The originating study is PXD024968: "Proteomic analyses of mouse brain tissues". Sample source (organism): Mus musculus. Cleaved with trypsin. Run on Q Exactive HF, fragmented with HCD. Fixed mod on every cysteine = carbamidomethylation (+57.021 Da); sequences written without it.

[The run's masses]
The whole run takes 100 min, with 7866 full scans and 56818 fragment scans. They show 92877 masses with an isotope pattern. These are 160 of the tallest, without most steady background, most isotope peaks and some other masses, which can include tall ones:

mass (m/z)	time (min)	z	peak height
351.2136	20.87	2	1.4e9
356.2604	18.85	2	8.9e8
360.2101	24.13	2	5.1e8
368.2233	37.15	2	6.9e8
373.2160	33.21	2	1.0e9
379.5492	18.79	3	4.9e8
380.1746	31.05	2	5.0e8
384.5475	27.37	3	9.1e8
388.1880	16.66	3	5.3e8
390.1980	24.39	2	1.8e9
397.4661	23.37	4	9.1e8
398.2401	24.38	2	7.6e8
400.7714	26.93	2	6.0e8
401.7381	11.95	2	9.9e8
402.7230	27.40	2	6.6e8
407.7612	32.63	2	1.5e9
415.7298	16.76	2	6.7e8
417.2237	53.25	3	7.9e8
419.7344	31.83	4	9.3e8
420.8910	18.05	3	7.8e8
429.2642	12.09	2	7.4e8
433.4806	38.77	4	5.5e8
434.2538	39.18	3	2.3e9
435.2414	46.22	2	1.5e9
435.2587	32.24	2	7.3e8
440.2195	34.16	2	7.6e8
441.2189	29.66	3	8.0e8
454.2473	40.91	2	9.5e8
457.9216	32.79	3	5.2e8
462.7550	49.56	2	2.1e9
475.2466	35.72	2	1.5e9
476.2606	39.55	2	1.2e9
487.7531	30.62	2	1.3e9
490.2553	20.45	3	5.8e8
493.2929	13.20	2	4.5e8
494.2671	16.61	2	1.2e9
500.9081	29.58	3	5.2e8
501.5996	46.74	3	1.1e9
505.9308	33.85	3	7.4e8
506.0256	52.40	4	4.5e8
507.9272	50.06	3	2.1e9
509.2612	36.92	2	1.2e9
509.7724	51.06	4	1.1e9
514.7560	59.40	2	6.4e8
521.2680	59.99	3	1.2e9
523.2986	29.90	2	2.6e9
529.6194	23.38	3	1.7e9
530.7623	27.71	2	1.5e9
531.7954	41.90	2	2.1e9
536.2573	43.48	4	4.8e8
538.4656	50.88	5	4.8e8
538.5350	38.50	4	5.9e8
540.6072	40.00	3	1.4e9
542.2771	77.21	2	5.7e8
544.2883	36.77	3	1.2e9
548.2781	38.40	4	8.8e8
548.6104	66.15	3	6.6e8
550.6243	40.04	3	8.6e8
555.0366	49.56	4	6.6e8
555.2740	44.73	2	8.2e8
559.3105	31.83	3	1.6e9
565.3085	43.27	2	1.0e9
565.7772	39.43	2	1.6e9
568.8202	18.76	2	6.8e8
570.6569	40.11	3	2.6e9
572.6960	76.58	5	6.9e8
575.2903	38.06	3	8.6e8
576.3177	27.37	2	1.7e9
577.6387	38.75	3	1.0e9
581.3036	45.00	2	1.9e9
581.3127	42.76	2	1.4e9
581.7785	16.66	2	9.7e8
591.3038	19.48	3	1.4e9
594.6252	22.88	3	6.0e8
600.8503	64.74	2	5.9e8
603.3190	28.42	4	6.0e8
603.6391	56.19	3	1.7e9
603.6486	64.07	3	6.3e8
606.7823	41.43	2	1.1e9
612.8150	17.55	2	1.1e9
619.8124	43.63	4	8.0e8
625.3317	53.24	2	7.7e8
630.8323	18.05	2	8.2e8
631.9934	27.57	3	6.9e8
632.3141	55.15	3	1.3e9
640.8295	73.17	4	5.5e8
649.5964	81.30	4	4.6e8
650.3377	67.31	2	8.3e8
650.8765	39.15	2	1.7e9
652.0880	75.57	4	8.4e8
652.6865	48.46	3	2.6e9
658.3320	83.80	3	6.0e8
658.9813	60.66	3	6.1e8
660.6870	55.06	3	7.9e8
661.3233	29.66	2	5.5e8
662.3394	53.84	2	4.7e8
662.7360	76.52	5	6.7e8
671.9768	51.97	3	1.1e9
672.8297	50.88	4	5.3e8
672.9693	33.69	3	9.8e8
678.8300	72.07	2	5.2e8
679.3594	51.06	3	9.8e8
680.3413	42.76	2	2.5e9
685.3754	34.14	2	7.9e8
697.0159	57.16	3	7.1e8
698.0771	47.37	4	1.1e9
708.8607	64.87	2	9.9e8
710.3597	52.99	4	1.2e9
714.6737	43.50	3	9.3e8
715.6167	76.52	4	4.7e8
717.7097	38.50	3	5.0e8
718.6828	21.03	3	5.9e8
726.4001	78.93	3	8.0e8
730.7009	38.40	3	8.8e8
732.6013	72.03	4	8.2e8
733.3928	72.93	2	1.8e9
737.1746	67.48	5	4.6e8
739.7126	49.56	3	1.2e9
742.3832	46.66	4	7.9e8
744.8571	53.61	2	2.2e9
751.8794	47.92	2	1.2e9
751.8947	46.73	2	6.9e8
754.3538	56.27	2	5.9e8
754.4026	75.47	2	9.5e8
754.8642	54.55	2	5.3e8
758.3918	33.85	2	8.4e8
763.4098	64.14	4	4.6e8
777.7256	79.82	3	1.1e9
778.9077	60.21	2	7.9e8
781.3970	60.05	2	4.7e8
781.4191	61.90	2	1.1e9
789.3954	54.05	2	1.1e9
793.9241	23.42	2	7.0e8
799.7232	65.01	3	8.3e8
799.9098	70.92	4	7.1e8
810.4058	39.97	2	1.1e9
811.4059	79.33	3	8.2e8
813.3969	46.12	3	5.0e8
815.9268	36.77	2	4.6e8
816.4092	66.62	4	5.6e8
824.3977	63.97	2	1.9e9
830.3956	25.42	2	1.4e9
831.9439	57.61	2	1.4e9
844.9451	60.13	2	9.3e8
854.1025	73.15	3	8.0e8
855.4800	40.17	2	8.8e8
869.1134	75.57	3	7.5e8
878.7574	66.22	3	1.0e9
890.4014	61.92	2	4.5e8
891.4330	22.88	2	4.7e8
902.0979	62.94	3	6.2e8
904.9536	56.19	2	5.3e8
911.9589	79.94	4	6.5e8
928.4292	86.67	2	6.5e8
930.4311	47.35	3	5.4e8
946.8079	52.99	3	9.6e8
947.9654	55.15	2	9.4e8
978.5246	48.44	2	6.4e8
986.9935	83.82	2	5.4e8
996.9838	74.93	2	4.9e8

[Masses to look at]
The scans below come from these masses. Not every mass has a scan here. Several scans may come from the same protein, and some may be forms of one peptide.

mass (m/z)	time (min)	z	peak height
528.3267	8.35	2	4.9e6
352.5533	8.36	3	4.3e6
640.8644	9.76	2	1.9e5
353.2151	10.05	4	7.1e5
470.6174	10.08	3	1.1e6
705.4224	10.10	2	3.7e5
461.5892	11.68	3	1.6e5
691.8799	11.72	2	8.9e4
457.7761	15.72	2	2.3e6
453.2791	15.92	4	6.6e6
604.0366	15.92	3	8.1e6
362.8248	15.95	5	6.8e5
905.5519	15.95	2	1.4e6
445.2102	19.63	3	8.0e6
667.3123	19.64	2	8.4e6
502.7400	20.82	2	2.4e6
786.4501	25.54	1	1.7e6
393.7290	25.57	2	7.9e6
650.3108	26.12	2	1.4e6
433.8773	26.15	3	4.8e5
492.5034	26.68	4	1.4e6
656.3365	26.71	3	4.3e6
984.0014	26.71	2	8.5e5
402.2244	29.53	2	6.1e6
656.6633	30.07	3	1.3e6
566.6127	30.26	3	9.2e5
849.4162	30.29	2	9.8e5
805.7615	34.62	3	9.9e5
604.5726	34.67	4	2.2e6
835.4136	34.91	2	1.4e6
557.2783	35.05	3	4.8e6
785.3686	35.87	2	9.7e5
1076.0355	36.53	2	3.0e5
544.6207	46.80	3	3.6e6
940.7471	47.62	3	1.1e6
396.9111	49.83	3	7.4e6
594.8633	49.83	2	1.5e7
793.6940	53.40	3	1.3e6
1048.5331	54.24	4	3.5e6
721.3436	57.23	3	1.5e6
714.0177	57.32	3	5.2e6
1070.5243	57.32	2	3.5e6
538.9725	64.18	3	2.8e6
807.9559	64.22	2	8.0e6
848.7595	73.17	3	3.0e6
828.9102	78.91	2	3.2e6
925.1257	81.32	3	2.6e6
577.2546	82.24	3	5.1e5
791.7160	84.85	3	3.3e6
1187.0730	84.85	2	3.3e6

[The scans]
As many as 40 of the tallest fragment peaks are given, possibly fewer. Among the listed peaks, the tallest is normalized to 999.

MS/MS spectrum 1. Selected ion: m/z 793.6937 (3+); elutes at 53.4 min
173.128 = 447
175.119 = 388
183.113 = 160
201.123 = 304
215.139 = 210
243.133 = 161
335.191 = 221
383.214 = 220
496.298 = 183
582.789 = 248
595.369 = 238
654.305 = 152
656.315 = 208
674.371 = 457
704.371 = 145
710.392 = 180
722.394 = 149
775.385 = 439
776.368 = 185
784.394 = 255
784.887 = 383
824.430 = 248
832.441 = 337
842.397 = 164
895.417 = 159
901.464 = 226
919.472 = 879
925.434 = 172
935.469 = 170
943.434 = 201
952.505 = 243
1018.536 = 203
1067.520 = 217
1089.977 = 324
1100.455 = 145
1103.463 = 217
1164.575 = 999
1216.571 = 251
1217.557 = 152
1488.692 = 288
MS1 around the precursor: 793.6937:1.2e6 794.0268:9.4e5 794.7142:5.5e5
Potential peptides:
1. VTTGDTCTLECTVSGTPELSTK and a sodium ion in place of a proton (+21.982 Da), position not fixed by the fragments (confidence 40%)
Protein: Titin (Ttn, A2ASS6), if the peptide is right
Peak assignments: 919.472 y9; 674.371 y6; 173.128 a2; 832.441 y8; 1089.977 y20++; 201.123 b2; 901.464 y9-H2O; 335.191 y3; 1018.536 y10; 183.113 b2-H2O; 1100.455 b10

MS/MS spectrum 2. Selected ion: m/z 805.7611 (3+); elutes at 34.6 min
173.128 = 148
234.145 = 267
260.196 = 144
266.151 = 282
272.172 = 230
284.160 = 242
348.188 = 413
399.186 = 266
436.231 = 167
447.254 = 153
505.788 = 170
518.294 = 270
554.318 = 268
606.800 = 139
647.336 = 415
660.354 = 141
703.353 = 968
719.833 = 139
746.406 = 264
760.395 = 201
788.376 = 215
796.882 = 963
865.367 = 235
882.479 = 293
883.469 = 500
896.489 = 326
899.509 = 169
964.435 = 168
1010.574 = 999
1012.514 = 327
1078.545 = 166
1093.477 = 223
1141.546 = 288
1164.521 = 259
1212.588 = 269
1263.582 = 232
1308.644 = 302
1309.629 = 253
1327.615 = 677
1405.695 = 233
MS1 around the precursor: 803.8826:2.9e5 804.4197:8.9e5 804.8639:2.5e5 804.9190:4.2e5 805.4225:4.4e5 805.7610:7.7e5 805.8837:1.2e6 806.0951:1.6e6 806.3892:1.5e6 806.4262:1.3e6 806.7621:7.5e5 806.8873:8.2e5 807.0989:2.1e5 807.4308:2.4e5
Potential peptides:
1. KLRPGSGGEKPPDEAPFTYQLK (confidence 90%)
Protein: Titin (Ttn, A2ASS6)
Peak assignments: 1010.574 b10; 703.353 y12++; 896.489 y7; 1308.644 y11; 882.479 b9; 554.318 b11++; 1405.695 y12; 760.395 b15++; 505.788 b10++; 1078.545 b20++; 260.196 y2; 660.354 b13++

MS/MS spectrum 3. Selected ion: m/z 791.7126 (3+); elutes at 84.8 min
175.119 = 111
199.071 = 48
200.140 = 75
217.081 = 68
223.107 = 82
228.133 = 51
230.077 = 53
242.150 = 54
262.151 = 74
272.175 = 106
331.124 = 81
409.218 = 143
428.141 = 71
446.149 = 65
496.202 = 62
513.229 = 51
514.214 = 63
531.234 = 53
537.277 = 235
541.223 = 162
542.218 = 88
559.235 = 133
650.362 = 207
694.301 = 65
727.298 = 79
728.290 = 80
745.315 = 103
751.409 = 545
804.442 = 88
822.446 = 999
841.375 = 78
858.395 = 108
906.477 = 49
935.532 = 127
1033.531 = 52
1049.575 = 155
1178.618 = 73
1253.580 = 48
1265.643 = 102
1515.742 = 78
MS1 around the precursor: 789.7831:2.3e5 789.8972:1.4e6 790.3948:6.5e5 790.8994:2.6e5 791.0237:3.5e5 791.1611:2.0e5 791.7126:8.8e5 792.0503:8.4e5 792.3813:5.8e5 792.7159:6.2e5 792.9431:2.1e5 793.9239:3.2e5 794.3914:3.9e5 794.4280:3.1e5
Potential peptides:
1. ESDNIWISYSENIATLQFSR (confidence 99%)
Protein: Titin (Ttn, A2ASS6)
Peak assignments: 822.446 y7; 751.409 y6; 537.277 y4; 650.362 y5; 541.223 b5-H2O; 1049.575 y9; 409.218 y3; 559.235 b5; 935.532 y8; 175.119 y1; 858.395 b7; 745.315 b6; 1265.643 y11; 804.442 y7-H2O; 331.124 internal SEN; 728.290 b6-NH3; 727.298 b6-H2O; 841.375 b7-NH3; 1515.742 y13; 200.140 internal NI-CO; 262.151 y2; 1178.618 y10; 428.141 b4-H2O; 217.081 b2; 446.149 b4; 242.150 internal LQ; 230.077 internal DN; 228.133 internal NI; 199.071 b2-H2O

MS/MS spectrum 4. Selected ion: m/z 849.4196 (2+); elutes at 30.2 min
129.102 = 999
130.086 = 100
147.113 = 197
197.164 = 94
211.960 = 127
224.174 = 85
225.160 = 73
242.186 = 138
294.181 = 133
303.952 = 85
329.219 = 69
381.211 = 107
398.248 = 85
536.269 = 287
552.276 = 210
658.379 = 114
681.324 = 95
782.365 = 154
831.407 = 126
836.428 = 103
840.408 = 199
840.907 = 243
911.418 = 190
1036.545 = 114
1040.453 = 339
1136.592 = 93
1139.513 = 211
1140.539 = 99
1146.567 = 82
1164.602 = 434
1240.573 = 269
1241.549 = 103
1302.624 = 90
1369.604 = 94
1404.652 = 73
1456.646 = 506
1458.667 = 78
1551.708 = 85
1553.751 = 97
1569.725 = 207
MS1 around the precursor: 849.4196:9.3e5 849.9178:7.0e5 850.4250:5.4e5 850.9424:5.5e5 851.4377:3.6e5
Potential peptides:
1. KLSETVEETEGNSFK (confidence 90%)
Protein: Titin (Ttn, A2ASS6)
Peak assignments: 129.102 y1-H2O; 1456.646 y13; 1040.453 y9; 1240.573 y11; 840.907 prec-NH3++; 1139.513 y10; 552.276 y5; 1569.725 y14; 840.408 prec-H2O++; 147.113 y1; 911.418 y8; 782.365 y7; 242.186 b2; 294.181 y2; 658.379 b6; 381.211 y3; 130.086 y1-NH3; 681.324 y6; 1369.604 y12; 1551.708 b14; 224.174 b2-H2O; 1146.567 b10; 225.160 b2-NH3; 1404.652 b13; 329.219 b3

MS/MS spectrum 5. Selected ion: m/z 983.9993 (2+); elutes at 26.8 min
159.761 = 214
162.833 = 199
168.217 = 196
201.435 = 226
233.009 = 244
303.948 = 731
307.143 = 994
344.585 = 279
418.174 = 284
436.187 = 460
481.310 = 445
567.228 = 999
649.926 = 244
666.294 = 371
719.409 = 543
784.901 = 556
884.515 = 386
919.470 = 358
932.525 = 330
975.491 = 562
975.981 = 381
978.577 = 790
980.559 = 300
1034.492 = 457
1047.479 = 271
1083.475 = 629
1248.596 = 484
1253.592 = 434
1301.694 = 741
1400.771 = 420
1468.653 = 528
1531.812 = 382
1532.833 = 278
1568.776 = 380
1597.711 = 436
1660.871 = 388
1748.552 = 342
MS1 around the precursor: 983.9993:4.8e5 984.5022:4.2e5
Potential peptides:
1. KLKETNGLSGSSVVMECK (confidence 90%)
Protein: Titin (Ttn, A2ASS6)
Peak assignments: 567.228 y4; 307.143 y2; 1301.694 b13; 1083.475 y10; 975.491 prec-NH3++; 1468.653 y14; 436.187 y3; 481.310 b4-H2O; 1597.711 y15; 1253.592 y12; 1400.771 b14; 1660.871 b16; 884.515 b8; 1531.812 b15; 666.294 y5; 418.174 y3-H2O

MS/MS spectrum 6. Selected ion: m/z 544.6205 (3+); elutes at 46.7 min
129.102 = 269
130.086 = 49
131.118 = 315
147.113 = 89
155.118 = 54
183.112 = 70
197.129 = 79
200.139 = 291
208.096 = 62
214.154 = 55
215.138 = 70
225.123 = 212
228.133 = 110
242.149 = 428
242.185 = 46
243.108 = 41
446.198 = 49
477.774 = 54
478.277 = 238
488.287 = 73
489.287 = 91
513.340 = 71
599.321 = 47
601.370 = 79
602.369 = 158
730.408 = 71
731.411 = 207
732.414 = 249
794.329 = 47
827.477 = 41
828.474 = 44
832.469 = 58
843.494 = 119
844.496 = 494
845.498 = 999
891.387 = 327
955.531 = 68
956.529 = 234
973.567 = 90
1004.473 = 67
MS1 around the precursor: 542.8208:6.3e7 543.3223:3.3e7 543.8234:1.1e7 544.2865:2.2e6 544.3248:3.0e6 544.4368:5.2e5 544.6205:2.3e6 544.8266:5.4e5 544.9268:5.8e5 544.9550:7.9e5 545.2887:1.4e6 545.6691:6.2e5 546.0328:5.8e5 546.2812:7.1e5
Potential peptides:
1. NLASLKIPSAEMNDK at M+1 (confidence 90%)
Protein: Titin (Ttn, A2ASS6)
Peak assignments: 891.387 y8; 200.139 a2; 129.102 y1-H2O; 228.133 b2; 489.287 b10-H2O++; 147.113 y1; 1004.473 y9; 130.086 y1-NH3; 446.198 y8++; 794.329 y7

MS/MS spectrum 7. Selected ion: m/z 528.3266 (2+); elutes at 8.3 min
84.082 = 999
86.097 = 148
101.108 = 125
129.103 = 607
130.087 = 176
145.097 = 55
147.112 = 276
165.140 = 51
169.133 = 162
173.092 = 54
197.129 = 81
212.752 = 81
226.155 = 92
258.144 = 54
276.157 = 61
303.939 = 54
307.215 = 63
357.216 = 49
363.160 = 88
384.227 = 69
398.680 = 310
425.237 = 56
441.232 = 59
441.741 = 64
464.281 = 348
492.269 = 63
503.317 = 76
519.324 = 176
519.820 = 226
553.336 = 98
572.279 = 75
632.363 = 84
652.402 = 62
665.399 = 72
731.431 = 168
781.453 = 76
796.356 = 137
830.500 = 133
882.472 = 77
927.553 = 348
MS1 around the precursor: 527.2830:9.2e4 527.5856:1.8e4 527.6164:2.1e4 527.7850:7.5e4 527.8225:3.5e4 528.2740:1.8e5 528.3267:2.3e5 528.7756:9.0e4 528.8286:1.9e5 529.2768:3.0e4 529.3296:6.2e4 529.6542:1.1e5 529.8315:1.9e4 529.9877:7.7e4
Potential peptides:
1. KPVVEKVEK (confidence 99%)
Protein: Titin (Ttn, A2ASS6)
Peak assignments: 84.082 Imm-K-NH3; 129.103 y1-H2O; 464.281 y8++; 927.553 y8; 147.112 y1; 519.820 prec-NH3++; 519.324 prec-H2O++; 130.087 y1-NH3; 731.431 y6; 169.133 internal PV-CO; 830.500 y7; 101.108 a1; 553.336 b5; 226.155 b2; 632.363 y5; 197.129 internal PV; 503.317 y4; 307.215 b3-H2O; 652.402 internal PVVEKV; 276.157 y2; 425.237 internal PVVE; 258.144 y2-H2O; 357.216 y3-H2O

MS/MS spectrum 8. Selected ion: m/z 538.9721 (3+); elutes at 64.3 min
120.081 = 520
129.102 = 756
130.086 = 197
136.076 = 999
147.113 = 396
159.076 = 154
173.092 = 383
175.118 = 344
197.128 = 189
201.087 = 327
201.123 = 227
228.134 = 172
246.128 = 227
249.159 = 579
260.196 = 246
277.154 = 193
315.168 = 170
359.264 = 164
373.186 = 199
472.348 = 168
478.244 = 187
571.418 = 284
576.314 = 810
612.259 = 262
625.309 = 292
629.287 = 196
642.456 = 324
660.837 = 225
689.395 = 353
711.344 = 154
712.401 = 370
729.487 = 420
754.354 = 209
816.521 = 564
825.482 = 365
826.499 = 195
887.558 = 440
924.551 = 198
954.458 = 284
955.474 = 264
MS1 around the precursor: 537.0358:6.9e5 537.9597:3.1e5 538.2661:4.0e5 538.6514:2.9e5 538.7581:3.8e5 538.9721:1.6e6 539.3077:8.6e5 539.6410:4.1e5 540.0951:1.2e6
Potential peptides:
1. AENSVGAVASSAVLVIK (confidence 99%)
Protein: Titin (Ttn, A2ASS6)
Peak assignments: 129.102 y1-H2O; 816.521 y8; 887.558 y9; 729.487 y7; 147.113 y1; 173.092 a2; 201.087 b2; 642.456 y6; 571.418 y5; 612.259 b7-NH3; 260.196 y2; 130.086 y1-NH3; 629.287 b7; 228.134 internal VGA; 315.168 internal SVGA; 472.348 y4; 359.264 y3

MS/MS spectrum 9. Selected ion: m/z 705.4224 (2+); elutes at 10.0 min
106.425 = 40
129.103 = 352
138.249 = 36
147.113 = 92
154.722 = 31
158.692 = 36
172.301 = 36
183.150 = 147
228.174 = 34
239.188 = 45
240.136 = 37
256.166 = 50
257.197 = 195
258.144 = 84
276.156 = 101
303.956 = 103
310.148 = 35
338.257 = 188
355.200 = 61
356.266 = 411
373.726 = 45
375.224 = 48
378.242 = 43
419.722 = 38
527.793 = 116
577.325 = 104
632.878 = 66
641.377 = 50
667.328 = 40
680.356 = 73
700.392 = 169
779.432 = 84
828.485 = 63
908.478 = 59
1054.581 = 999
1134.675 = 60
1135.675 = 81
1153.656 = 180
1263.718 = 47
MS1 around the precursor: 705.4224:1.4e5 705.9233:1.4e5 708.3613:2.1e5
Potential peptides:
1. KKVPEKPEVVEK (confidence 99%)
Protein: Titin (Ttn, A2ASS6)
Peak assignments: 1054.581 y9; 356.266 b3; 129.103 y1-H2O; 257.197 b2; 338.257 b3-H2O; 1153.656 y10; 700.392 y6; 527.793 y9++; 577.325 y10++; 276.156 y2; 147.113 y1; 258.144 y2-H2O; 1135.675 b10 M+1; 828.485 y7; 355.200 internal PEK; 1134.675 b10; 641.377 y11++; 375.224 y3; 1263.718 b11; 239.188 b2-H2O

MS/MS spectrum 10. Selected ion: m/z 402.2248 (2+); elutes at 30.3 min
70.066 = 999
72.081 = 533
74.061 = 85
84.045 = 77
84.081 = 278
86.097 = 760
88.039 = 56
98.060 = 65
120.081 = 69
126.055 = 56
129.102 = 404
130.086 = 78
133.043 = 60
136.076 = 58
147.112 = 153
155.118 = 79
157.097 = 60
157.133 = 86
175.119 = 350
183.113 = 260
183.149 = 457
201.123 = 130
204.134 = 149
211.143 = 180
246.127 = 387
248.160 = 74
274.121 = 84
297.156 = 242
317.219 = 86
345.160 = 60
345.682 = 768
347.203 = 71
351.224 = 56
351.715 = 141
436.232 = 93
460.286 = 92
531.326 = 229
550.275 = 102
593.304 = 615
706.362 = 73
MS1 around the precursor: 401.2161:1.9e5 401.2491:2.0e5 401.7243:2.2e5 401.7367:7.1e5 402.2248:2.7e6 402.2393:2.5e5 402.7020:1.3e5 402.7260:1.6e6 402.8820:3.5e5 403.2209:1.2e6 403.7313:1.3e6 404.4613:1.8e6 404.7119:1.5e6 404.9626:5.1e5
Potential peptides:
1. LPPSFSR (confidence 90%)
Protein: Titin (Ttn, A2ASS6)
Peak assignments: 70.066 Imm-P; 345.682 y6++; 86.097 Imm-L/I; 593.304 y5; 183.149 a2; 175.119 y1; 297.156 y5++; 211.143 b2; 120.081 Imm-F

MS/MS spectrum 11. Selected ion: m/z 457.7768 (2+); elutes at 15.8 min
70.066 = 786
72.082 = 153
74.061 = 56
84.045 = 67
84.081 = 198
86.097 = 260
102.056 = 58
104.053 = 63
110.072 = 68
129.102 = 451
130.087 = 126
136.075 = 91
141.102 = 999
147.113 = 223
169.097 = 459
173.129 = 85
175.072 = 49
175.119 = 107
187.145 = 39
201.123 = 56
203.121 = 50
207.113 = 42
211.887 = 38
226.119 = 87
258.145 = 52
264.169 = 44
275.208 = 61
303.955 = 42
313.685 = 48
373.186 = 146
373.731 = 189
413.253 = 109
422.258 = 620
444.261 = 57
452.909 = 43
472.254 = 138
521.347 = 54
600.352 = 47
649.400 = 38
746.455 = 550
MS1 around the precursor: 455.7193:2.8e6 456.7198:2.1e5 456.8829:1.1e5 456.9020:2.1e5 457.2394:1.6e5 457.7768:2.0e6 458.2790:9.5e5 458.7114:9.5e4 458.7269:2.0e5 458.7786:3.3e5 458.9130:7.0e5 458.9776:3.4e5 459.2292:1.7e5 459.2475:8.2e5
Potential peptides:
1. APPQFVKK (confidence 99%)
Protein: Titin (Ttn, A2ASS6)
Peak assignments: 141.102 a2; 70.066 Imm-P; 422.258 y7++; 746.455 y6; 169.097 b2; 129.102 y1-H2O; 147.113 y1; 84.081 Imm-K-NH3; 373.731 y6++; 72.082 Imm-V; 373.186 internal PQF; 472.254 internal PQFV; 130.087 y1-NH3; 226.119 internal PQ; 84.045 Imm-Q-NH3; 275.208 y2; 521.347 y4; 600.352 internal PQFVK; 649.400 y5

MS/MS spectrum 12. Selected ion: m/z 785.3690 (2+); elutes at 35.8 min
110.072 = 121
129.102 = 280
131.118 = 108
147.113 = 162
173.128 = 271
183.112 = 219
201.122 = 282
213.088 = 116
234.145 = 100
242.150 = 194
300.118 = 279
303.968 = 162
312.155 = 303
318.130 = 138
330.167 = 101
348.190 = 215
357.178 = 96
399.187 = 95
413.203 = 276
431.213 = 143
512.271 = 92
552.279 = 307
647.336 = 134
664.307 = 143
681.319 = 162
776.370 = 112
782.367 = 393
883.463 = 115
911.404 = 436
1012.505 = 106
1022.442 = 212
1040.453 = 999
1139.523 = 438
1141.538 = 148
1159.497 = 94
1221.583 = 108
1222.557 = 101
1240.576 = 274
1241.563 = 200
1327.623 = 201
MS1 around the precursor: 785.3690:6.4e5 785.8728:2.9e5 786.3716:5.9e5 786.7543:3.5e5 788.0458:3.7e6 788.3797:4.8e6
Relative to scan 4, the neutral mass is about 128.10 Da lighter. Shared peaks include that scan's y1, y5, y6, y7, y8, y9, y10 and y11. Shifted by that mass: scan 4's b3 to 201.122 (b2 here).
Potential peptides:
1. LSETVEETEGNSFK (confidence 99%)
Protein: Titin (Ttn, A2ASS6)
Peak assignments: 1040.453 y9; 1139.523 y10; 911.404 y8; 782.367 y7; 552.279 y5; 312.155 b3-H2O; 201.122 b2; 129.102 y1-H2O; 300.118 internal SET-H2O; 413.203 b4-H2O; 1240.576 y11; 173.128 a2; 183.112 b2-H2O; 1022.442 y9-H2O; 681.319 y6; 147.113 y1; 431.213 b4; 318.130 internal SET; 776.370 prec-H2O++; 1222.557 y11-H2O; 330.167 b3; 512.271 b5-H2O

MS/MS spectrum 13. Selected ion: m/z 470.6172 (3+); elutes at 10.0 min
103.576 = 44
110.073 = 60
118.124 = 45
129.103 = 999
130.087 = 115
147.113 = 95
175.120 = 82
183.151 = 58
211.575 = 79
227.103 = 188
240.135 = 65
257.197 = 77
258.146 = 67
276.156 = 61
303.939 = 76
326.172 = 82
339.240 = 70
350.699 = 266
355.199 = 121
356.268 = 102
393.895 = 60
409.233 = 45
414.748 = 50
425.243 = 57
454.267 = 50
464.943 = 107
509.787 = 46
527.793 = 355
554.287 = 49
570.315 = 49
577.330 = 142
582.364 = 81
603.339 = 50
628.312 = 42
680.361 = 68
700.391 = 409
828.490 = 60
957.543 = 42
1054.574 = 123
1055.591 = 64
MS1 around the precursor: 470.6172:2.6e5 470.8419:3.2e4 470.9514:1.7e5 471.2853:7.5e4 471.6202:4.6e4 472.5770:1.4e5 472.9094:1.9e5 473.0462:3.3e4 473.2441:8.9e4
The same neutral mass as scan 9, in a different charge state and at about the same time. Recurring here: that scan's b3, y1, y2, y6, y7, y9, y9++ and y10++.
Potential peptides:
1. KKVPEKPEVVEK (confidence 99%)
Protein: Titin (Ttn, A2ASS6)
Peak assignments: 129.103 b2++; 700.391 y6; 527.793 y9++; 350.699 y6++; 227.103 internal PE; 577.330 y10++; 1054.574 y9; 355.199 internal PEK; 130.087 y1-NH3; 464.943 prec-NH3+++; 356.268 b3; 147.113 y1; 326.172 internal VPE; 582.364 b5; 257.197 b2; 339.240 b3-NH3; 680.361 internal PEKPEV; 258.146 y2-H2O; 276.156 y2; 828.490 y7; 425.243 internal PEVV; 454.267 internal KVPE; 414.748 y7++; 603.339 y5; 554.287 internal PEVVE

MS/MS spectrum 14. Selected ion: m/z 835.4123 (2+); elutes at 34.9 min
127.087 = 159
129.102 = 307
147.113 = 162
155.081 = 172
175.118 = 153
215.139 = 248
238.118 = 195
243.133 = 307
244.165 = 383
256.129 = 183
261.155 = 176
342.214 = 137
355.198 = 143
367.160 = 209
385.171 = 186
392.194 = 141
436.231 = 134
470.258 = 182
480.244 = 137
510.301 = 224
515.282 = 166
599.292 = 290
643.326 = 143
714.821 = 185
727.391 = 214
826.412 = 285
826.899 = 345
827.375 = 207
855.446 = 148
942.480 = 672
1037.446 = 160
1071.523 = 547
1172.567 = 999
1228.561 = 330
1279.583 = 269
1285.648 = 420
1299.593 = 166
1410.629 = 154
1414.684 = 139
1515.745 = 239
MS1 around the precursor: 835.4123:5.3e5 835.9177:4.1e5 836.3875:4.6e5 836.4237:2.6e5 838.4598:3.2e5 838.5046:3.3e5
Potential peptides:
1. GPTELTESQKYNFR (confidence 99%)
Protein: Titin (Ttn, A2ASS6)
Peak assignments: 1172.567 y9; 942.480 y7; 1071.523 b10; 1285.648 y10; 826.899 prec-NH3++; 243.133 internal EL; 599.292 b6; 826.412 prec-H2O++; 215.139 internal LT; 1515.745 y12; 727.391 y5; 367.160 b4-H2O; 238.118 b3-H2O; 385.171 b4; 256.129 b3; 155.081 b2; 127.087 a2; 175.118 y1; 855.446 y6; 643.326 y10++; 1414.684 y11; 480.244 b5-H2O; 436.231 y3

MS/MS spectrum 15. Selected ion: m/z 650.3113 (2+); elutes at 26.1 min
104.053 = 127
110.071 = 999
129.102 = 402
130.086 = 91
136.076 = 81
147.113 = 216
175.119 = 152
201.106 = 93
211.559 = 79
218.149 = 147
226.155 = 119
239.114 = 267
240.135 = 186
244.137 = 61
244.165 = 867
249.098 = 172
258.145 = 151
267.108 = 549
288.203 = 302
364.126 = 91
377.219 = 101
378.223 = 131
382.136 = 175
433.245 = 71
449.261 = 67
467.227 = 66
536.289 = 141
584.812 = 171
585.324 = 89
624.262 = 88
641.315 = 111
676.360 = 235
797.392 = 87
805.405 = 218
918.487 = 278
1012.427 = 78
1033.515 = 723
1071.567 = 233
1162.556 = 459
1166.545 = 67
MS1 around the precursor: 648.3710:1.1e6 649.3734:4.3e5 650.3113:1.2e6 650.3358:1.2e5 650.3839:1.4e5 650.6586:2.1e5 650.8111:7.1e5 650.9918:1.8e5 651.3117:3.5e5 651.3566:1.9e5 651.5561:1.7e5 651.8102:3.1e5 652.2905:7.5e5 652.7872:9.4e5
Potential peptides:
1. HEDLETSAELR (confidence 99%)
Protein: Titin (Ttn, A2ASS6)
Peak assignments: 110.071 Imm-H; 1033.515 y9; 267.108 b2; 1162.556 y10; 288.203 y2; 918.487 y8; 239.114 a2; 676.360 y6; 805.405 y7; 382.136 b3; 249.098 b2-H2O; 175.119 y1; 364.126 b3-H2O; 624.262 b5; 1012.427 b9

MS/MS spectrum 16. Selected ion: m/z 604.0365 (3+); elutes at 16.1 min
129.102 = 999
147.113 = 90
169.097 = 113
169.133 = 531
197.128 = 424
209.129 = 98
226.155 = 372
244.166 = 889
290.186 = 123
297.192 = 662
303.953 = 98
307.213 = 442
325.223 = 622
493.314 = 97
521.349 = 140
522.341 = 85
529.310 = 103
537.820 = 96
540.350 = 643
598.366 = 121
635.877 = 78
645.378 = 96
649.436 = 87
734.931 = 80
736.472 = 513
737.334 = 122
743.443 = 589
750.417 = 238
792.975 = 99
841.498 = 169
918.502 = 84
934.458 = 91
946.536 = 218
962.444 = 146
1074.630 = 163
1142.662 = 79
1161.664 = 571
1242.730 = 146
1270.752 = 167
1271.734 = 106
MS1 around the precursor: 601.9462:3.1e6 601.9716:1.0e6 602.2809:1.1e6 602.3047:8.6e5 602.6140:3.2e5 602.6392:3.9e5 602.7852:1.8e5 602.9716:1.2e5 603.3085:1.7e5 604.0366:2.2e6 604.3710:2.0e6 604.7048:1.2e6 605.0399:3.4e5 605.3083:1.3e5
Potential peptides:
1. KPVPVKPAQEPVPAKPK (confidence 99%)
Protein: Titin (Ttn, A2ASS6)
Peak assignments: 129.102 y1-H2O; 244.166 y2; 297.192 internal KPA; 540.350 y5; 325.223 b3; 743.443 y14++; 1161.664 y11; 169.133 internal PV-CO; 736.472 y7; 307.213 b3-H2O; 197.128 internal PV; 226.155 b2; 841.498 y16++; 1270.752 b12; 1074.630 b10; 521.349 b5; 598.366 prec-NH3+++; 169.097 internal PA; 529.310 b10-NH3++; 792.975 y15++; 209.129 b2-NH3; 493.314 internal PVKPA; 645.378 y12++; 537.820 b10++; 147.113 y1; 649.436 b6; 734.931 y14-NH3++; 635.877 b12++

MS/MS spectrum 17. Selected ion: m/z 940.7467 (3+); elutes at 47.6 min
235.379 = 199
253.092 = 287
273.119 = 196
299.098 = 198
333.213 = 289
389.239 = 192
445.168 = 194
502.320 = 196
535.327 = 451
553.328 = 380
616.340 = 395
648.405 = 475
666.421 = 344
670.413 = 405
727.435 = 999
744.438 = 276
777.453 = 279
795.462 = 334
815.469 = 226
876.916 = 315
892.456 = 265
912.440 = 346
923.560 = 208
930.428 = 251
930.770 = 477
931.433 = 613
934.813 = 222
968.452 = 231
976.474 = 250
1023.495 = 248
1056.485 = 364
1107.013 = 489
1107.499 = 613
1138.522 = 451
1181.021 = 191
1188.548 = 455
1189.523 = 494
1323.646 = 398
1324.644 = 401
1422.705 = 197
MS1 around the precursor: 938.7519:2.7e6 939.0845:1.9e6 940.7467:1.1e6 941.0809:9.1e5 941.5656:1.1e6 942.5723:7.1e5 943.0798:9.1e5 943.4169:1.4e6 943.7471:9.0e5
Potential peptides:
1. GDSGQYTCQATNDVGKDMCSAQLSVK (confidence 90%)
Protein: Titin (Ttn, A2ASS6)
Peak assignments: 1107.013 y20++; 1188.548 y21++; 1138.522 y10; 1324.644 y12 M+1; 1323.646 y12; 1056.485 y19++; 912.440 y17++; 876.916 y16++; 333.213 y3; 892.456 y8; 976.474 y18++; 1023.495 y9; 299.098 b4-H2O; 1422.705 y13; 273.119 internal SGQ; 445.168 b5

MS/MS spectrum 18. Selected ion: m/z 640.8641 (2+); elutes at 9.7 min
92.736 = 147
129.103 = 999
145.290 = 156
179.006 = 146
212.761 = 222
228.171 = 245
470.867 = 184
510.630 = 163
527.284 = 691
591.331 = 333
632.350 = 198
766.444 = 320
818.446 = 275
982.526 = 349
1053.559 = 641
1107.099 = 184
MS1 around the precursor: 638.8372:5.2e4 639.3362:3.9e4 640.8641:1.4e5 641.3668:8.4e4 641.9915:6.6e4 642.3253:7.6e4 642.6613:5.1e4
Potential peptides:
1. KVPPAKAPEESK (confidence 60%)
Protein: Titin (Ttn, A2ASS6), if the peptide is right
Peak assignments: 129.103 y1-H2O; 527.284 y10++; 1053.559 y10; 228.171 b2; 632.350 prec-NH3++

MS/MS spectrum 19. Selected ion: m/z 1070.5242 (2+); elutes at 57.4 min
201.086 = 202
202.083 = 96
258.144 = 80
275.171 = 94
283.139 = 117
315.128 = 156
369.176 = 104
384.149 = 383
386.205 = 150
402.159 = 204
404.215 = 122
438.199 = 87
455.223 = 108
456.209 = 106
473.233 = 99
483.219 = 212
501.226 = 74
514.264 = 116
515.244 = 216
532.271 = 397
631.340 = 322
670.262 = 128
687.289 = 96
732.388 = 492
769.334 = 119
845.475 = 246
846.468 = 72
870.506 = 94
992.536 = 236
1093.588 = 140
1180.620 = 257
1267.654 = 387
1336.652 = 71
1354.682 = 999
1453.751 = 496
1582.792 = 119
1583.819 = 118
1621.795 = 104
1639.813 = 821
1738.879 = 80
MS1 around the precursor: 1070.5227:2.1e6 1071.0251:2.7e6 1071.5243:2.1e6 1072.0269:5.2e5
Potential peptides:
1. AENSVGEVSSSTFLTVQEQK (confidence 99%)
Protein: Titin (Ttn, A2ASS6)
Peak assignments: 1354.682 y12; 1639.813 y15; 1453.751 y13; 732.388 y6; 532.271 y4; 1267.654 y11; 384.149 b4-H2O; 631.340 y5; 1180.620 y10; 845.475 y7; 992.536 y8; 515.244 y4-NH3; 483.219 b5-H2O; 402.159 b4; 201.086 b2; 315.128 b3; 386.205 y3-H2O; 1093.588 y9; 670.262 b7-NH3; 404.215 y3; 769.334 b8-NH3; 1582.792 y14; 514.264 y4-H2O; 1621.795 y15-H2O; 473.233 a5; 687.289 b7; 202.083 internal NS; 275.171 y2; 1738.879 y16; 258.144 y2-NH3; 501.226 b5

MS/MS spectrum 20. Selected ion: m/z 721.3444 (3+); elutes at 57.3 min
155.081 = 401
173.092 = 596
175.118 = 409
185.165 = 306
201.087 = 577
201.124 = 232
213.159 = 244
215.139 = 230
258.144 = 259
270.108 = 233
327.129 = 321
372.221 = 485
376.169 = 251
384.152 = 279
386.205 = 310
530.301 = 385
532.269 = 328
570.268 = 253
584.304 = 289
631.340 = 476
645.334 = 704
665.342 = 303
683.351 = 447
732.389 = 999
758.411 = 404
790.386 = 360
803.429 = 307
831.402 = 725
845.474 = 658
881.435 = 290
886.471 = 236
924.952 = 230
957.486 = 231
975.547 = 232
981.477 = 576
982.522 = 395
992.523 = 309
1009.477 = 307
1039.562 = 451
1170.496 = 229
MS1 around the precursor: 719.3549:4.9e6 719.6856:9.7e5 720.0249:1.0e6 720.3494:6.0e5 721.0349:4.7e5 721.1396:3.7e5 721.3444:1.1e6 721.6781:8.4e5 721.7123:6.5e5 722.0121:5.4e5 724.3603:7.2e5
Potential peptides:
1. AENSVGEVSSSTFLTVQEQK + a sodium ion in place of a proton (+21.982 Da) (site open) (confidence 40%)
Protein: Titin (Ttn, A2ASS6), if the peptide is right
Peak assignments: 732.389 y6; 831.402 y15++; 845.474 y7; 173.092 a2; 201.087 b2; 981.477 y18++; 631.340 y5; 532.269 y4; 386.205 y3-H2O; 384.152 b4-H2O; 258.144 y2-NH3; 201.124 internal TV; 215.139 internal LT; 1170.496 b12

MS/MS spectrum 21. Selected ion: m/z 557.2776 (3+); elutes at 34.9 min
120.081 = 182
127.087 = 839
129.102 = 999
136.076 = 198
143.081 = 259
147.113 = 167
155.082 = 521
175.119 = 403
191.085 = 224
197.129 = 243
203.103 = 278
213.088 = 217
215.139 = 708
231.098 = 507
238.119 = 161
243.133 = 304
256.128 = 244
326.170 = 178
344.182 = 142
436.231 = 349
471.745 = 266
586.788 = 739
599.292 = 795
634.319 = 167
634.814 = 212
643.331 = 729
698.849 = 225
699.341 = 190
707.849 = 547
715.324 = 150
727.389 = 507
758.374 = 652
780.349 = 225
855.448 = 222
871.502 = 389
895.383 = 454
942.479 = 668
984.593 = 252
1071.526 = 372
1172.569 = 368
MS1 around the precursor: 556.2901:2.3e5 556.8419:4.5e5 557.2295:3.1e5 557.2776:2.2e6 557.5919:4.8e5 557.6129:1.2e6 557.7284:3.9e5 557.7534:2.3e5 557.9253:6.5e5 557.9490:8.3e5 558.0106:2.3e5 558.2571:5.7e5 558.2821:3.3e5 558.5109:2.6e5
Same neutral mass as scan 14, at another charge and at about the same time. Recurring here: scan 14's b10, y1, y3, y5, y6, y7, y9 and y10++.
Potential peptides:
1. GPTELTESQKYNFR (confidence 99%)
Protein: Titin (Ttn, A2ASS6)
Peak assignments: 127.087 a2; 586.788 y9++; 643.331 y10++; 215.139 internal LT; 942.479 y7; 758.374 y12++; 707.849 y11++; 155.082 b2; 231.098 internal TE; 727.389 y5; 175.119 y1; 1071.526 b10; 1172.569 y9; 436.231 y3; 243.133 internal EL; 203.103 internal TE-CO; 471.745 y7++; 256.128 b3; 197.129 internal LT-H2O; 698.849 y11-H2O++; 855.448 y6; 213.088 internal TE-H2O; 634.814 y10-NH3++; 136.076 Imm-Y; 699.341 y11-NH3++; 120.081 Imm-F; 326.170 internal TEL-H2O; 634.319 y10-H2O++; 238.119 b3-H2O; 344.182 internal TEL

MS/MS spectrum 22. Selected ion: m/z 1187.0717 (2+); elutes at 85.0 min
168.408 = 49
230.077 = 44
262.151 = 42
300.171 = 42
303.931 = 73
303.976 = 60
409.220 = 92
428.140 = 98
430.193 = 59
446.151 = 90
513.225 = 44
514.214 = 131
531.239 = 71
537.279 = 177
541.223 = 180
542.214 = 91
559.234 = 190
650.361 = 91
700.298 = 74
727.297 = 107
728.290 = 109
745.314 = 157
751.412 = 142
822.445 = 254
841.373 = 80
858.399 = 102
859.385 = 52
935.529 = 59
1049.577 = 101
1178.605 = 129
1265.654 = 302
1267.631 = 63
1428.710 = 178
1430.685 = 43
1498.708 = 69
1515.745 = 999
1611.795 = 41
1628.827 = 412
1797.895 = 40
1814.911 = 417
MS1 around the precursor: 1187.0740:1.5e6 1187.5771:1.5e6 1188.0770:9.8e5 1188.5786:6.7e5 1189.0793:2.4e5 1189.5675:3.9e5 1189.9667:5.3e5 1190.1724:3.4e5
Same neutral mass as scan 3, at another charge and at about the same time. The peaks in common include that scan's y5, y6, y7, y8, y9, y10, y11 and y13.
Potential peptides:
1. ESDNIWISYSENIATLQFSR (confidence 99%)
Protein: Titin (Ttn, A2ASS6)
Peak assignments: 1515.745 y13; 1814.911 y15; 1628.827 y14; 1265.654 y11; 822.445 y7; 559.234 b5; 541.223 b5-H2O; 1428.710 y12; 537.279 y4; 745.314 b6; 751.412 y6; 1178.605 y10; 728.290 b6-NH3; 727.297 b6-H2O; 858.399 b7; 1049.577 y9; 428.140 b4-H2O; 409.220 y3; 650.361 y5; 542.214 b5-NH3; 446.151 b4; 841.373 b7-NH3; 531.239 a5; 1498.708 y13-NH3; 935.529 y8; 430.193 internal SDNI; 230.077 internal DN; 300.171 internal IW; 262.151 y2; 1611.795 y14-NH3; 1797.895 y15-NH3

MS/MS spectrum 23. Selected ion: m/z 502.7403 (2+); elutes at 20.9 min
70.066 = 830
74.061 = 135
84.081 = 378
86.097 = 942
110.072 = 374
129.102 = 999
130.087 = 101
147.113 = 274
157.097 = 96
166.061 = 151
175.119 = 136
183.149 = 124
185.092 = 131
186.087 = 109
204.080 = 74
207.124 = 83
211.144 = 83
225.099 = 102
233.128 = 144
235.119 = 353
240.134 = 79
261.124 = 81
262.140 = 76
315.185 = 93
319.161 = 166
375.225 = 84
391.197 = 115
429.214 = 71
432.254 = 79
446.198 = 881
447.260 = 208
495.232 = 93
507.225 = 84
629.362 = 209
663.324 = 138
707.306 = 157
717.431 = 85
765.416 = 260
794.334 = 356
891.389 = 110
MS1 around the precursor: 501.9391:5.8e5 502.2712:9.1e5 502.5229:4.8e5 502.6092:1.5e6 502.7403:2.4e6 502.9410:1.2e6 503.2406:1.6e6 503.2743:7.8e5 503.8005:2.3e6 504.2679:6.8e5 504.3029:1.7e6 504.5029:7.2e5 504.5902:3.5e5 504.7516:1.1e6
Potential peptides:
1. IPSAEMNDK (confidence 99%)
Protein: Titin (Ttn, A2ASS6)
Peak assignments: 129.102 y1-H2O; 86.097 Imm-L/I; 446.198 y8++; 70.066 Imm-P; 84.081 Imm-K-NH3; 794.334 y7; 147.113 y1; 707.306 y6; 185.092 internal PS; 183.149 a2; 891.389 y8; 130.087 y1-NH3; 157.097 internal PS-CO; 507.225 y4; 211.144 b2; 262.140 y2

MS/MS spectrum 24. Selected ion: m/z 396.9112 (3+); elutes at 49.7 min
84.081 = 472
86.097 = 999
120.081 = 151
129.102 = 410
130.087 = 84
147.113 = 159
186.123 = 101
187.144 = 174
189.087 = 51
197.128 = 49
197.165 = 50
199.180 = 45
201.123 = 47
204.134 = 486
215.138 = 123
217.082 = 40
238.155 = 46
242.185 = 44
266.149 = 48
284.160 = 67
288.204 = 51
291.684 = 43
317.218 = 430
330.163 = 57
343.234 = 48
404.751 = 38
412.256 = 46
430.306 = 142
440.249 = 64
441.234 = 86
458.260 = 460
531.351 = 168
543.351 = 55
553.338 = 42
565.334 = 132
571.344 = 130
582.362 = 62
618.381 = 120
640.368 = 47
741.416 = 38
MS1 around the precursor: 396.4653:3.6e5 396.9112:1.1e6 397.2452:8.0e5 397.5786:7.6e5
Potential peptides:
1. KLTDISTIIGK (confidence 99%)
Protein: Titin (Ttn, A2ASS6)
Peak assignments: 86.097 Imm-L/I; 204.134 y2; 84.081 Imm-K-NH3; 458.260 b4; 317.218 y3; 129.102 y1-H2O; 187.144 internal LT-CO; 531.351 y5; 147.113 y1; 430.306 y4; 571.344 b5; 215.138 internal LT; 618.381 y6; 186.123 y2-H2O; 441.234 b4-NH3; 130.087 y1-NH3; 440.249 b4-H2O; 330.163 internal LTD; 543.351 a5; 189.087 internal ST; 197.128 internal LT-H2O; 343.234 b3; 640.368 b6-H2O; 201.123 internal IS; 242.185 b2; 553.338 b5-H2O; 217.082 internal TD; 741.416 b7-H2O

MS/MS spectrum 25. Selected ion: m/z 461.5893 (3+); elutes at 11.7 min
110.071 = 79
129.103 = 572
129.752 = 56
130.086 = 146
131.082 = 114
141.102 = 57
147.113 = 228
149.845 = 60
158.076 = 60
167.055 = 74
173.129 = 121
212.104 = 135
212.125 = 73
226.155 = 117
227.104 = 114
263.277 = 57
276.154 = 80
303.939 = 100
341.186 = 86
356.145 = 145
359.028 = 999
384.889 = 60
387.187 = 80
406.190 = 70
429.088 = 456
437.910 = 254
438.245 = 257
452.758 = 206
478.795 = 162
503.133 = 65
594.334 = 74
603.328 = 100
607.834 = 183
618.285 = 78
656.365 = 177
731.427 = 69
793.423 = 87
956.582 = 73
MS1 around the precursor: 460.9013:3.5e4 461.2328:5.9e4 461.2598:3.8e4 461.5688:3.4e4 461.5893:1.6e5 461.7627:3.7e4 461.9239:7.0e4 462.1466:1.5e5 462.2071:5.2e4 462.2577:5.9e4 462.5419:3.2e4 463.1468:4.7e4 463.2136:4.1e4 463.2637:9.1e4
Potential peptides:
1. APEEPKKVVEEK (confidence 99%)
Protein: Titin (Ttn, A2ASS6)
Peak assignments: 129.103 y1-H2O; 438.245 y11+++ M+1; 437.910 y11+++; 147.113 y1; 607.834 y10++; 656.365 y11++; 478.795 y8++; 130.086 y1-NH3; 356.145 internal PEE; 603.328 y5; 387.187 y3-H2O; 276.154 y2; 956.582 y8; 731.427 y6; 141.102 a2

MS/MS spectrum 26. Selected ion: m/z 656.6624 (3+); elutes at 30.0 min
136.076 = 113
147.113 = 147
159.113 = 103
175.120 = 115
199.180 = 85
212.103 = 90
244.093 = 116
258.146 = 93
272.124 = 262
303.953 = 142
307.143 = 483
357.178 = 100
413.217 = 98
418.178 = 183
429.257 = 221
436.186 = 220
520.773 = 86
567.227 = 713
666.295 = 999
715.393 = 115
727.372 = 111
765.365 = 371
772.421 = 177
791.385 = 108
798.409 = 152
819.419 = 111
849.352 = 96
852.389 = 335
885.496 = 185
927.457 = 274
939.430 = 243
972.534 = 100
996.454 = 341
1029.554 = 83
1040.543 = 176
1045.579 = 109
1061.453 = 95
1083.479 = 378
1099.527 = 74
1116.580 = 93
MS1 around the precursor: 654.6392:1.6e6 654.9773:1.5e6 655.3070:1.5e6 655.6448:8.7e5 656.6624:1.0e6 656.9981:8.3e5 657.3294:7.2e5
Potential peptides: not identified

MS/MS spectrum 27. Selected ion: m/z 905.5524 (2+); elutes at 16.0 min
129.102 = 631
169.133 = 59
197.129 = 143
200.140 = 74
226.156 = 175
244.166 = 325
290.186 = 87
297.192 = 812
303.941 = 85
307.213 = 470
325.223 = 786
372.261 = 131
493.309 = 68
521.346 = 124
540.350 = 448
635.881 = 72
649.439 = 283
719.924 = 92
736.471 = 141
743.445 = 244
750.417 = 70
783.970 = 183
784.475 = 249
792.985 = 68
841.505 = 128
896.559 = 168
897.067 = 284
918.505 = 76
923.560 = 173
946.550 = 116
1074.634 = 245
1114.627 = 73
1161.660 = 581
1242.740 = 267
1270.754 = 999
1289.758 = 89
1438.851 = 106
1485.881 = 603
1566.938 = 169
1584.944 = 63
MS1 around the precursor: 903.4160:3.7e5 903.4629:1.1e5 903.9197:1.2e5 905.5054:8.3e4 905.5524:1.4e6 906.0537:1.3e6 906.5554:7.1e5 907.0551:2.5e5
The same neutral mass as scan 16, in a different charge state and at about the same time. The peaks in common include scan 16's b12++, y2, y5, y7, y11, y14++, y15++ and y16++.
Potential peptides:
1. KPVPVKPAQEPVPAKPK (confidence 99%)
Protein: Titin (Ttn, A2ASS6)
Peak assignments: 1270.754 b12; 297.192 internal KPA; 325.223 b3; 129.102 y1-H2O; 1485.881 y14; 1161.660 y11; 307.213 b3-H2O; 540.350 y5; 244.166 y2; 649.439 b6; 784.475 b15++ M+1; 1074.634 b10; 743.445 y14++; 783.970 b15++; 226.156 b2; 1566.938 b15; 197.129 internal PV; 736.471 y7; 372.261 y3; 841.505 y16++; 521.346 b5; 1438.851 b14; 719.924 b14++; 1289.758 y12; 200.140 internal AK; 635.881 b12++; 792.985 y15++; 1584.944 y15; 169.133 internal PV-CO

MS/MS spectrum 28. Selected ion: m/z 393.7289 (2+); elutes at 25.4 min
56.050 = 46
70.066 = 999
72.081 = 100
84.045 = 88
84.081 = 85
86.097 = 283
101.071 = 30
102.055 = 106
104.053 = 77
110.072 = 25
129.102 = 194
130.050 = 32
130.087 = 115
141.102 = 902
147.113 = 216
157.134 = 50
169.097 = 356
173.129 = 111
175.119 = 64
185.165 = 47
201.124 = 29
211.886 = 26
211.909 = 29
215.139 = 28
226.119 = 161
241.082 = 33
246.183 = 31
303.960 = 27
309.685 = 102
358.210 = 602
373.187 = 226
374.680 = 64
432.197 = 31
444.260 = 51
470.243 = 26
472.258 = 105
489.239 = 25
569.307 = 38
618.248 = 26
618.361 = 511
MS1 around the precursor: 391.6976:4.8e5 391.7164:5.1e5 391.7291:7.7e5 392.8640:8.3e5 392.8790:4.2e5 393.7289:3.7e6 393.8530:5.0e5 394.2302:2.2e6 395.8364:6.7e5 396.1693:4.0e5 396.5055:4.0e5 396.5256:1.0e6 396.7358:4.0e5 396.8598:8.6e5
Compared with scan 11, this peptide measures about 128.10 Da lighter. Recurring here: that scan's b2 and y1. Moved by the same mass, divided by the ion's charge: that scan's y6 to 618.361 (y5 here), y6++ to 309.685 (y5++ here), y7++ to 358.210 (y6++ here).
Potential peptides:
1. APPQFVK (confidence 90%)
Protein: Titin (Ttn, A2ASS6)
Peak assignments: 70.066 Imm-P; 141.102 a2; 358.210 y6++; 618.361 y5; 169.097 b2; 373.187 internal PQF; 147.113 y1; 129.102 y1-H2O; 226.119 internal PQ; 130.087 y1-NH3; 472.258 internal PQFV; 309.685 y5++; 72.081 Imm-V; 84.045 Imm-Q-NH3; 84.081 Imm-K-NH3; 569.307 internal PPQFV; 246.183 y2; 101.071 Imm-Q; 470.243 internal PPQF

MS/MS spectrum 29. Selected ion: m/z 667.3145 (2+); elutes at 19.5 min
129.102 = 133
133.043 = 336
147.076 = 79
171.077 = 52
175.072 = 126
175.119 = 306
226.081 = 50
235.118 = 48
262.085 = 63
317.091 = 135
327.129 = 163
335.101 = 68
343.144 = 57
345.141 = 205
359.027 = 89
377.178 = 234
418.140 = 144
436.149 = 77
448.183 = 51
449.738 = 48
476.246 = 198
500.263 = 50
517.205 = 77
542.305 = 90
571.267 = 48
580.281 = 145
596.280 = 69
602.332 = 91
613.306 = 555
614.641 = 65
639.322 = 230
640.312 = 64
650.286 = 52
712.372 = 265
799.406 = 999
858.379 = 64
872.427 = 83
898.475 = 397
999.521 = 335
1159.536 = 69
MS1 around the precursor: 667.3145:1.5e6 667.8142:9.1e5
Potential peptides:
1. SSCTVSVHVSDR (confidence 99%)
Protein: Titin (Ttn, A2ASS6)
Peak assignments: 799.406 y7; 613.306 y5; 898.475 y8; 133.043 Imm-C(cam); 999.521 y9; 175.119 y1; 712.372 y6; 377.178 y3; 476.246 y4; 580.281 y10++; 418.140 b4-H2O; 317.091 b3-H2O; 175.072 b2; 147.076 a2; 517.205 b5-H2O; 436.149 b4; 596.280 y5-NH3; 335.101 b3; 858.379 b8; 262.085 internal CT; 448.183 internal SCTV; 500.263 y9++; 449.738 y8++

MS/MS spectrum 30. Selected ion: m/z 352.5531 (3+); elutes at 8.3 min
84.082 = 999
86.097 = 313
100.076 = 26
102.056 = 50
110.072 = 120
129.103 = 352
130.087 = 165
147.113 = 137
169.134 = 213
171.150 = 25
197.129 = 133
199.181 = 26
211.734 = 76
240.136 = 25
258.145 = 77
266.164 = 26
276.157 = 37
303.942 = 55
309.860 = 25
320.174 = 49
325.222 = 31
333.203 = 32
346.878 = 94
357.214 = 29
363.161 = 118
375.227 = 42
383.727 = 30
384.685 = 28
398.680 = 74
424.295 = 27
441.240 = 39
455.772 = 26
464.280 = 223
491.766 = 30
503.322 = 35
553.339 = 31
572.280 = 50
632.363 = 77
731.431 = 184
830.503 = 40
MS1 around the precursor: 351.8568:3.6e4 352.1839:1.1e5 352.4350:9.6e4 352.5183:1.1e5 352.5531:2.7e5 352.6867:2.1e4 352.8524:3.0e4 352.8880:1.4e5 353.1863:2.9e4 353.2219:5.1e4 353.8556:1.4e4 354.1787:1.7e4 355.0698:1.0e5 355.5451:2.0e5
The same neutral mass as scan 7, in a different charge state and at about the same time. Recurring here: that scan's b5, y1, y2, y4, y5, y6, y7 and y8++.
Potential peptides:
1. KPVVEKVEK (confidence 99%)
Protein: Titin (Ttn, A2ASS6)
Peak assignments: 84.082 Imm-K-NH3; 129.103 y1-H2O; 464.280 y8++; 731.431 y6; 130.087 y1-NH3; 147.113 y1; 346.878 prec-NH3+++; 632.363 y5; 258.145 y2-H2O; 102.056 Imm-E; 375.227 y3; 830.503 y7; 276.157 y2; 503.322 y4; 325.222 b3; 553.339 b5; 357.214 y3-H2O; 424.295 b4; 455.772 y8-NH3++

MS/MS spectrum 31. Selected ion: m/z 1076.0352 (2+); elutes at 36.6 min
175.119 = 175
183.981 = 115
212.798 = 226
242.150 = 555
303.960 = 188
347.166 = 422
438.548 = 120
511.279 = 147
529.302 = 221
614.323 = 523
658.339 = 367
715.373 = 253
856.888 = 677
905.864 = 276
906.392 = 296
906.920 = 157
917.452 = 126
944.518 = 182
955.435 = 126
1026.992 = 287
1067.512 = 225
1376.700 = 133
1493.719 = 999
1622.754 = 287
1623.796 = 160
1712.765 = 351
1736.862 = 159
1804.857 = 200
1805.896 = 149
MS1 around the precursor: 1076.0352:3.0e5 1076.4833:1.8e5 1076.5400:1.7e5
Potential peptides:
1. GTEKLEPSNKYEISIDGDR (confidence 90%)
Protein: Titin (Ttn, A2ASS6)
Peak assignments: 1493.719 y13; 347.166 y3; 658.339 b6; 1622.754 y14; 529.302 b5; 175.119 y1

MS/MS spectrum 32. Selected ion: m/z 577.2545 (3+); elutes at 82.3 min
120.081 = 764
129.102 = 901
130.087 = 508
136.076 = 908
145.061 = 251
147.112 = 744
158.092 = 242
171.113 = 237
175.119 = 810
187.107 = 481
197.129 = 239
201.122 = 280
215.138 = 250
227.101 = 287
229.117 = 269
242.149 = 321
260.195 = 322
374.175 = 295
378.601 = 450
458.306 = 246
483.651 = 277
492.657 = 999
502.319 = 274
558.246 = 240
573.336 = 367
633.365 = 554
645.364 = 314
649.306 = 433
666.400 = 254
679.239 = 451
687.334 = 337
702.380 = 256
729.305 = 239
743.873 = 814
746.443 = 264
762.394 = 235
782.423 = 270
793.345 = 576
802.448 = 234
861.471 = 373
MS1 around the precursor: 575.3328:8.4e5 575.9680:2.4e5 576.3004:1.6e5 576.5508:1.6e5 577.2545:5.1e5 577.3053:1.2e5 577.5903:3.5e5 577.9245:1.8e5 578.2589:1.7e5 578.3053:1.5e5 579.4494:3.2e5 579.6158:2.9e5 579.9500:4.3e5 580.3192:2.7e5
Potential peptides:
1. GSGEEEEIDIMELLK and a calcium ion in place of two protons (+37.947 Da), position not fixed by the fragments (confidence 90%)
Protein: Titin (Ttn, A2ASS6)
Peak assignments: 129.102 y1-H2O; 147.112 y1; 793.345 y13++; 633.365 y5; 130.087 y1-NH3; 861.471 y7; 260.195 y2; 374.175 internal IME; 502.319 y4; 746.443 y6; 145.061 b2; 558.246 y14+++

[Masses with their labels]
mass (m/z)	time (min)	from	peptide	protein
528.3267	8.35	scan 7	KPVVEKVEK	Ttn
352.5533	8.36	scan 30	KPVVEKVEK	Ttn
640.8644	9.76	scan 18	KVPPAKAPEESK (uncertain)	Ttn, if the peptide is right
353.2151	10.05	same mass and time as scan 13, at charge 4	KKVPEKPEVVEK	Ttn
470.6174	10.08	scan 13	KKVPEKPEVVEK	Ttn
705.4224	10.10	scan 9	KKVPEKPEVVEK	Ttn
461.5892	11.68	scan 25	APEEPKKVVEEK	Ttn
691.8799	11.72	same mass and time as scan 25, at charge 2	APEEPKKVVEEK	Ttn
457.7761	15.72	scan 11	APPQFVKK	Ttn
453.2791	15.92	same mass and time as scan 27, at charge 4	KPVPVKPAQEPVPAKPK	Ttn
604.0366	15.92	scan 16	KPVPVKPAQEPVPAKPK	Ttn
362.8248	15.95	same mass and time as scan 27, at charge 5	KPVPVKPAQEPVPAKPK	Ttn
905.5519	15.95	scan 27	KPVPVKPAQEPVPAKPK	Ttn
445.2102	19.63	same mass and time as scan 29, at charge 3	SSCTVSVHVSDR	Ttn
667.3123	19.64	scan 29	SSCTVSVHVSDR	Ttn
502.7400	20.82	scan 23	IPSAEMNDK	Ttn
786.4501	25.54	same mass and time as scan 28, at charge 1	APPQFVK	Ttn
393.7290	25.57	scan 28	APPQFVK	Ttn
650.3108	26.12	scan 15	HEDLETSAELR	Ttn
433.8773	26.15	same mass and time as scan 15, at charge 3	HEDLETSAELR	Ttn
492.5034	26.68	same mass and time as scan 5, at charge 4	KLKETNGLSGSSVVMECK	Ttn
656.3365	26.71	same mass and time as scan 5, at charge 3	KLKETNGLSGSSVVMECK	Ttn
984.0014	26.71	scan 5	KLKETNGLSGSSVVMECK	Ttn
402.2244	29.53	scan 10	LPPSFSR	Ttn
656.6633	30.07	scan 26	unlabelled	-
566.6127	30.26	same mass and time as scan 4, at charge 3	KLSETVEETEGNSFK	Ttn
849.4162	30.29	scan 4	KLSETVEETEGNSFK	Ttn
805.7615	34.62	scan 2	KLRPGSGGEKPPDEAPFTYQLK	Ttn
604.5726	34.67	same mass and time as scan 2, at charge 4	KLRPGSGGEKPPDEAPFTYQLK	Ttn
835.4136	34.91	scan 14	GPTELTESQKYNFR	Ttn
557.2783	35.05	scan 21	GPTELTESQKYNFR	Ttn
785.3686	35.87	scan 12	LSETVEETEGNSFK	Ttn
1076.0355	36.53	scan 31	GTEKLEPSNKYEISIDGDR	Ttn
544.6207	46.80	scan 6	NLASLKIPSAEMNDK at M+1	Ttn
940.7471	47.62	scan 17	GDSGQYTCQATNDVGKDMCSAQLSVK	Ttn
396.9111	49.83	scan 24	KLTDISTIIGK	Ttn
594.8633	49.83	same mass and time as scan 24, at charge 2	KLTDISTIIGK	Ttn
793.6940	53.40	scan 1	VTTGDTCTLECTVSGTPELSTK with a sodium ion in place of a proton (+21.982 Da) (unlocalised) (only a guess)	Ttn, if the peptide is right
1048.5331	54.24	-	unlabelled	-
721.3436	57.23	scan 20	AENSVGEVSSSTFLTVQEQK with a sodium ion in place of a proton (+21.982 Da) (unlocalised) (only a guess)	Ttn, if the peptide is right
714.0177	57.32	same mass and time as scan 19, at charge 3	AENSVGEVSSSTFLTVQEQK	Ttn
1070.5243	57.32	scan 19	AENSVGEVSSSTFLTVQEQK	Ttn
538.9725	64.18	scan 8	AENSVGAVASSAVLVIK	Ttn
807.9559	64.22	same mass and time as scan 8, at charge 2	AENSVGAVASSAVLVIK	Ttn
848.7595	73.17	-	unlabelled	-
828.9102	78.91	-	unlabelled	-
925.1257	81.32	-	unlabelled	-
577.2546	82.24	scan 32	GSGEEEEIDIMELLK and a calcium ion in place of two protons (+37.947 Da), position not fixed by the fragments	Ttn
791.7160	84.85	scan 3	ESDNIWISYSENIATLQFSR	Ttn
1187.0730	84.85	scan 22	ESDNIWISYSENIATLQFSR	Ttn

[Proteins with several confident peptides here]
- Scans 2, 3, 4, 5, 6, 7, 8, 9, 10, 11, 12, 13, 14, 15, 16, 17, 19, 21, 22, 23, 24, 25, 27, 28, 29, 30, 31 and 32: 23 peptides of Titin (Ttn, A2ASS6). These scans cover residues 7224-7249, 7586-7600, 7614-7625, 7982-7998, 8378-8395, 8423-8442, 8575-8592, 8923-8949, 9142-9156, 9458-9472, 9581-9599, 9706-9716, 9757-9770, 10069-10077, 10665-10681, 10712-10723, 12697-12708 and 12879-12900 of its 35213 residues. Scans 1, 18 and 20 may belong here too.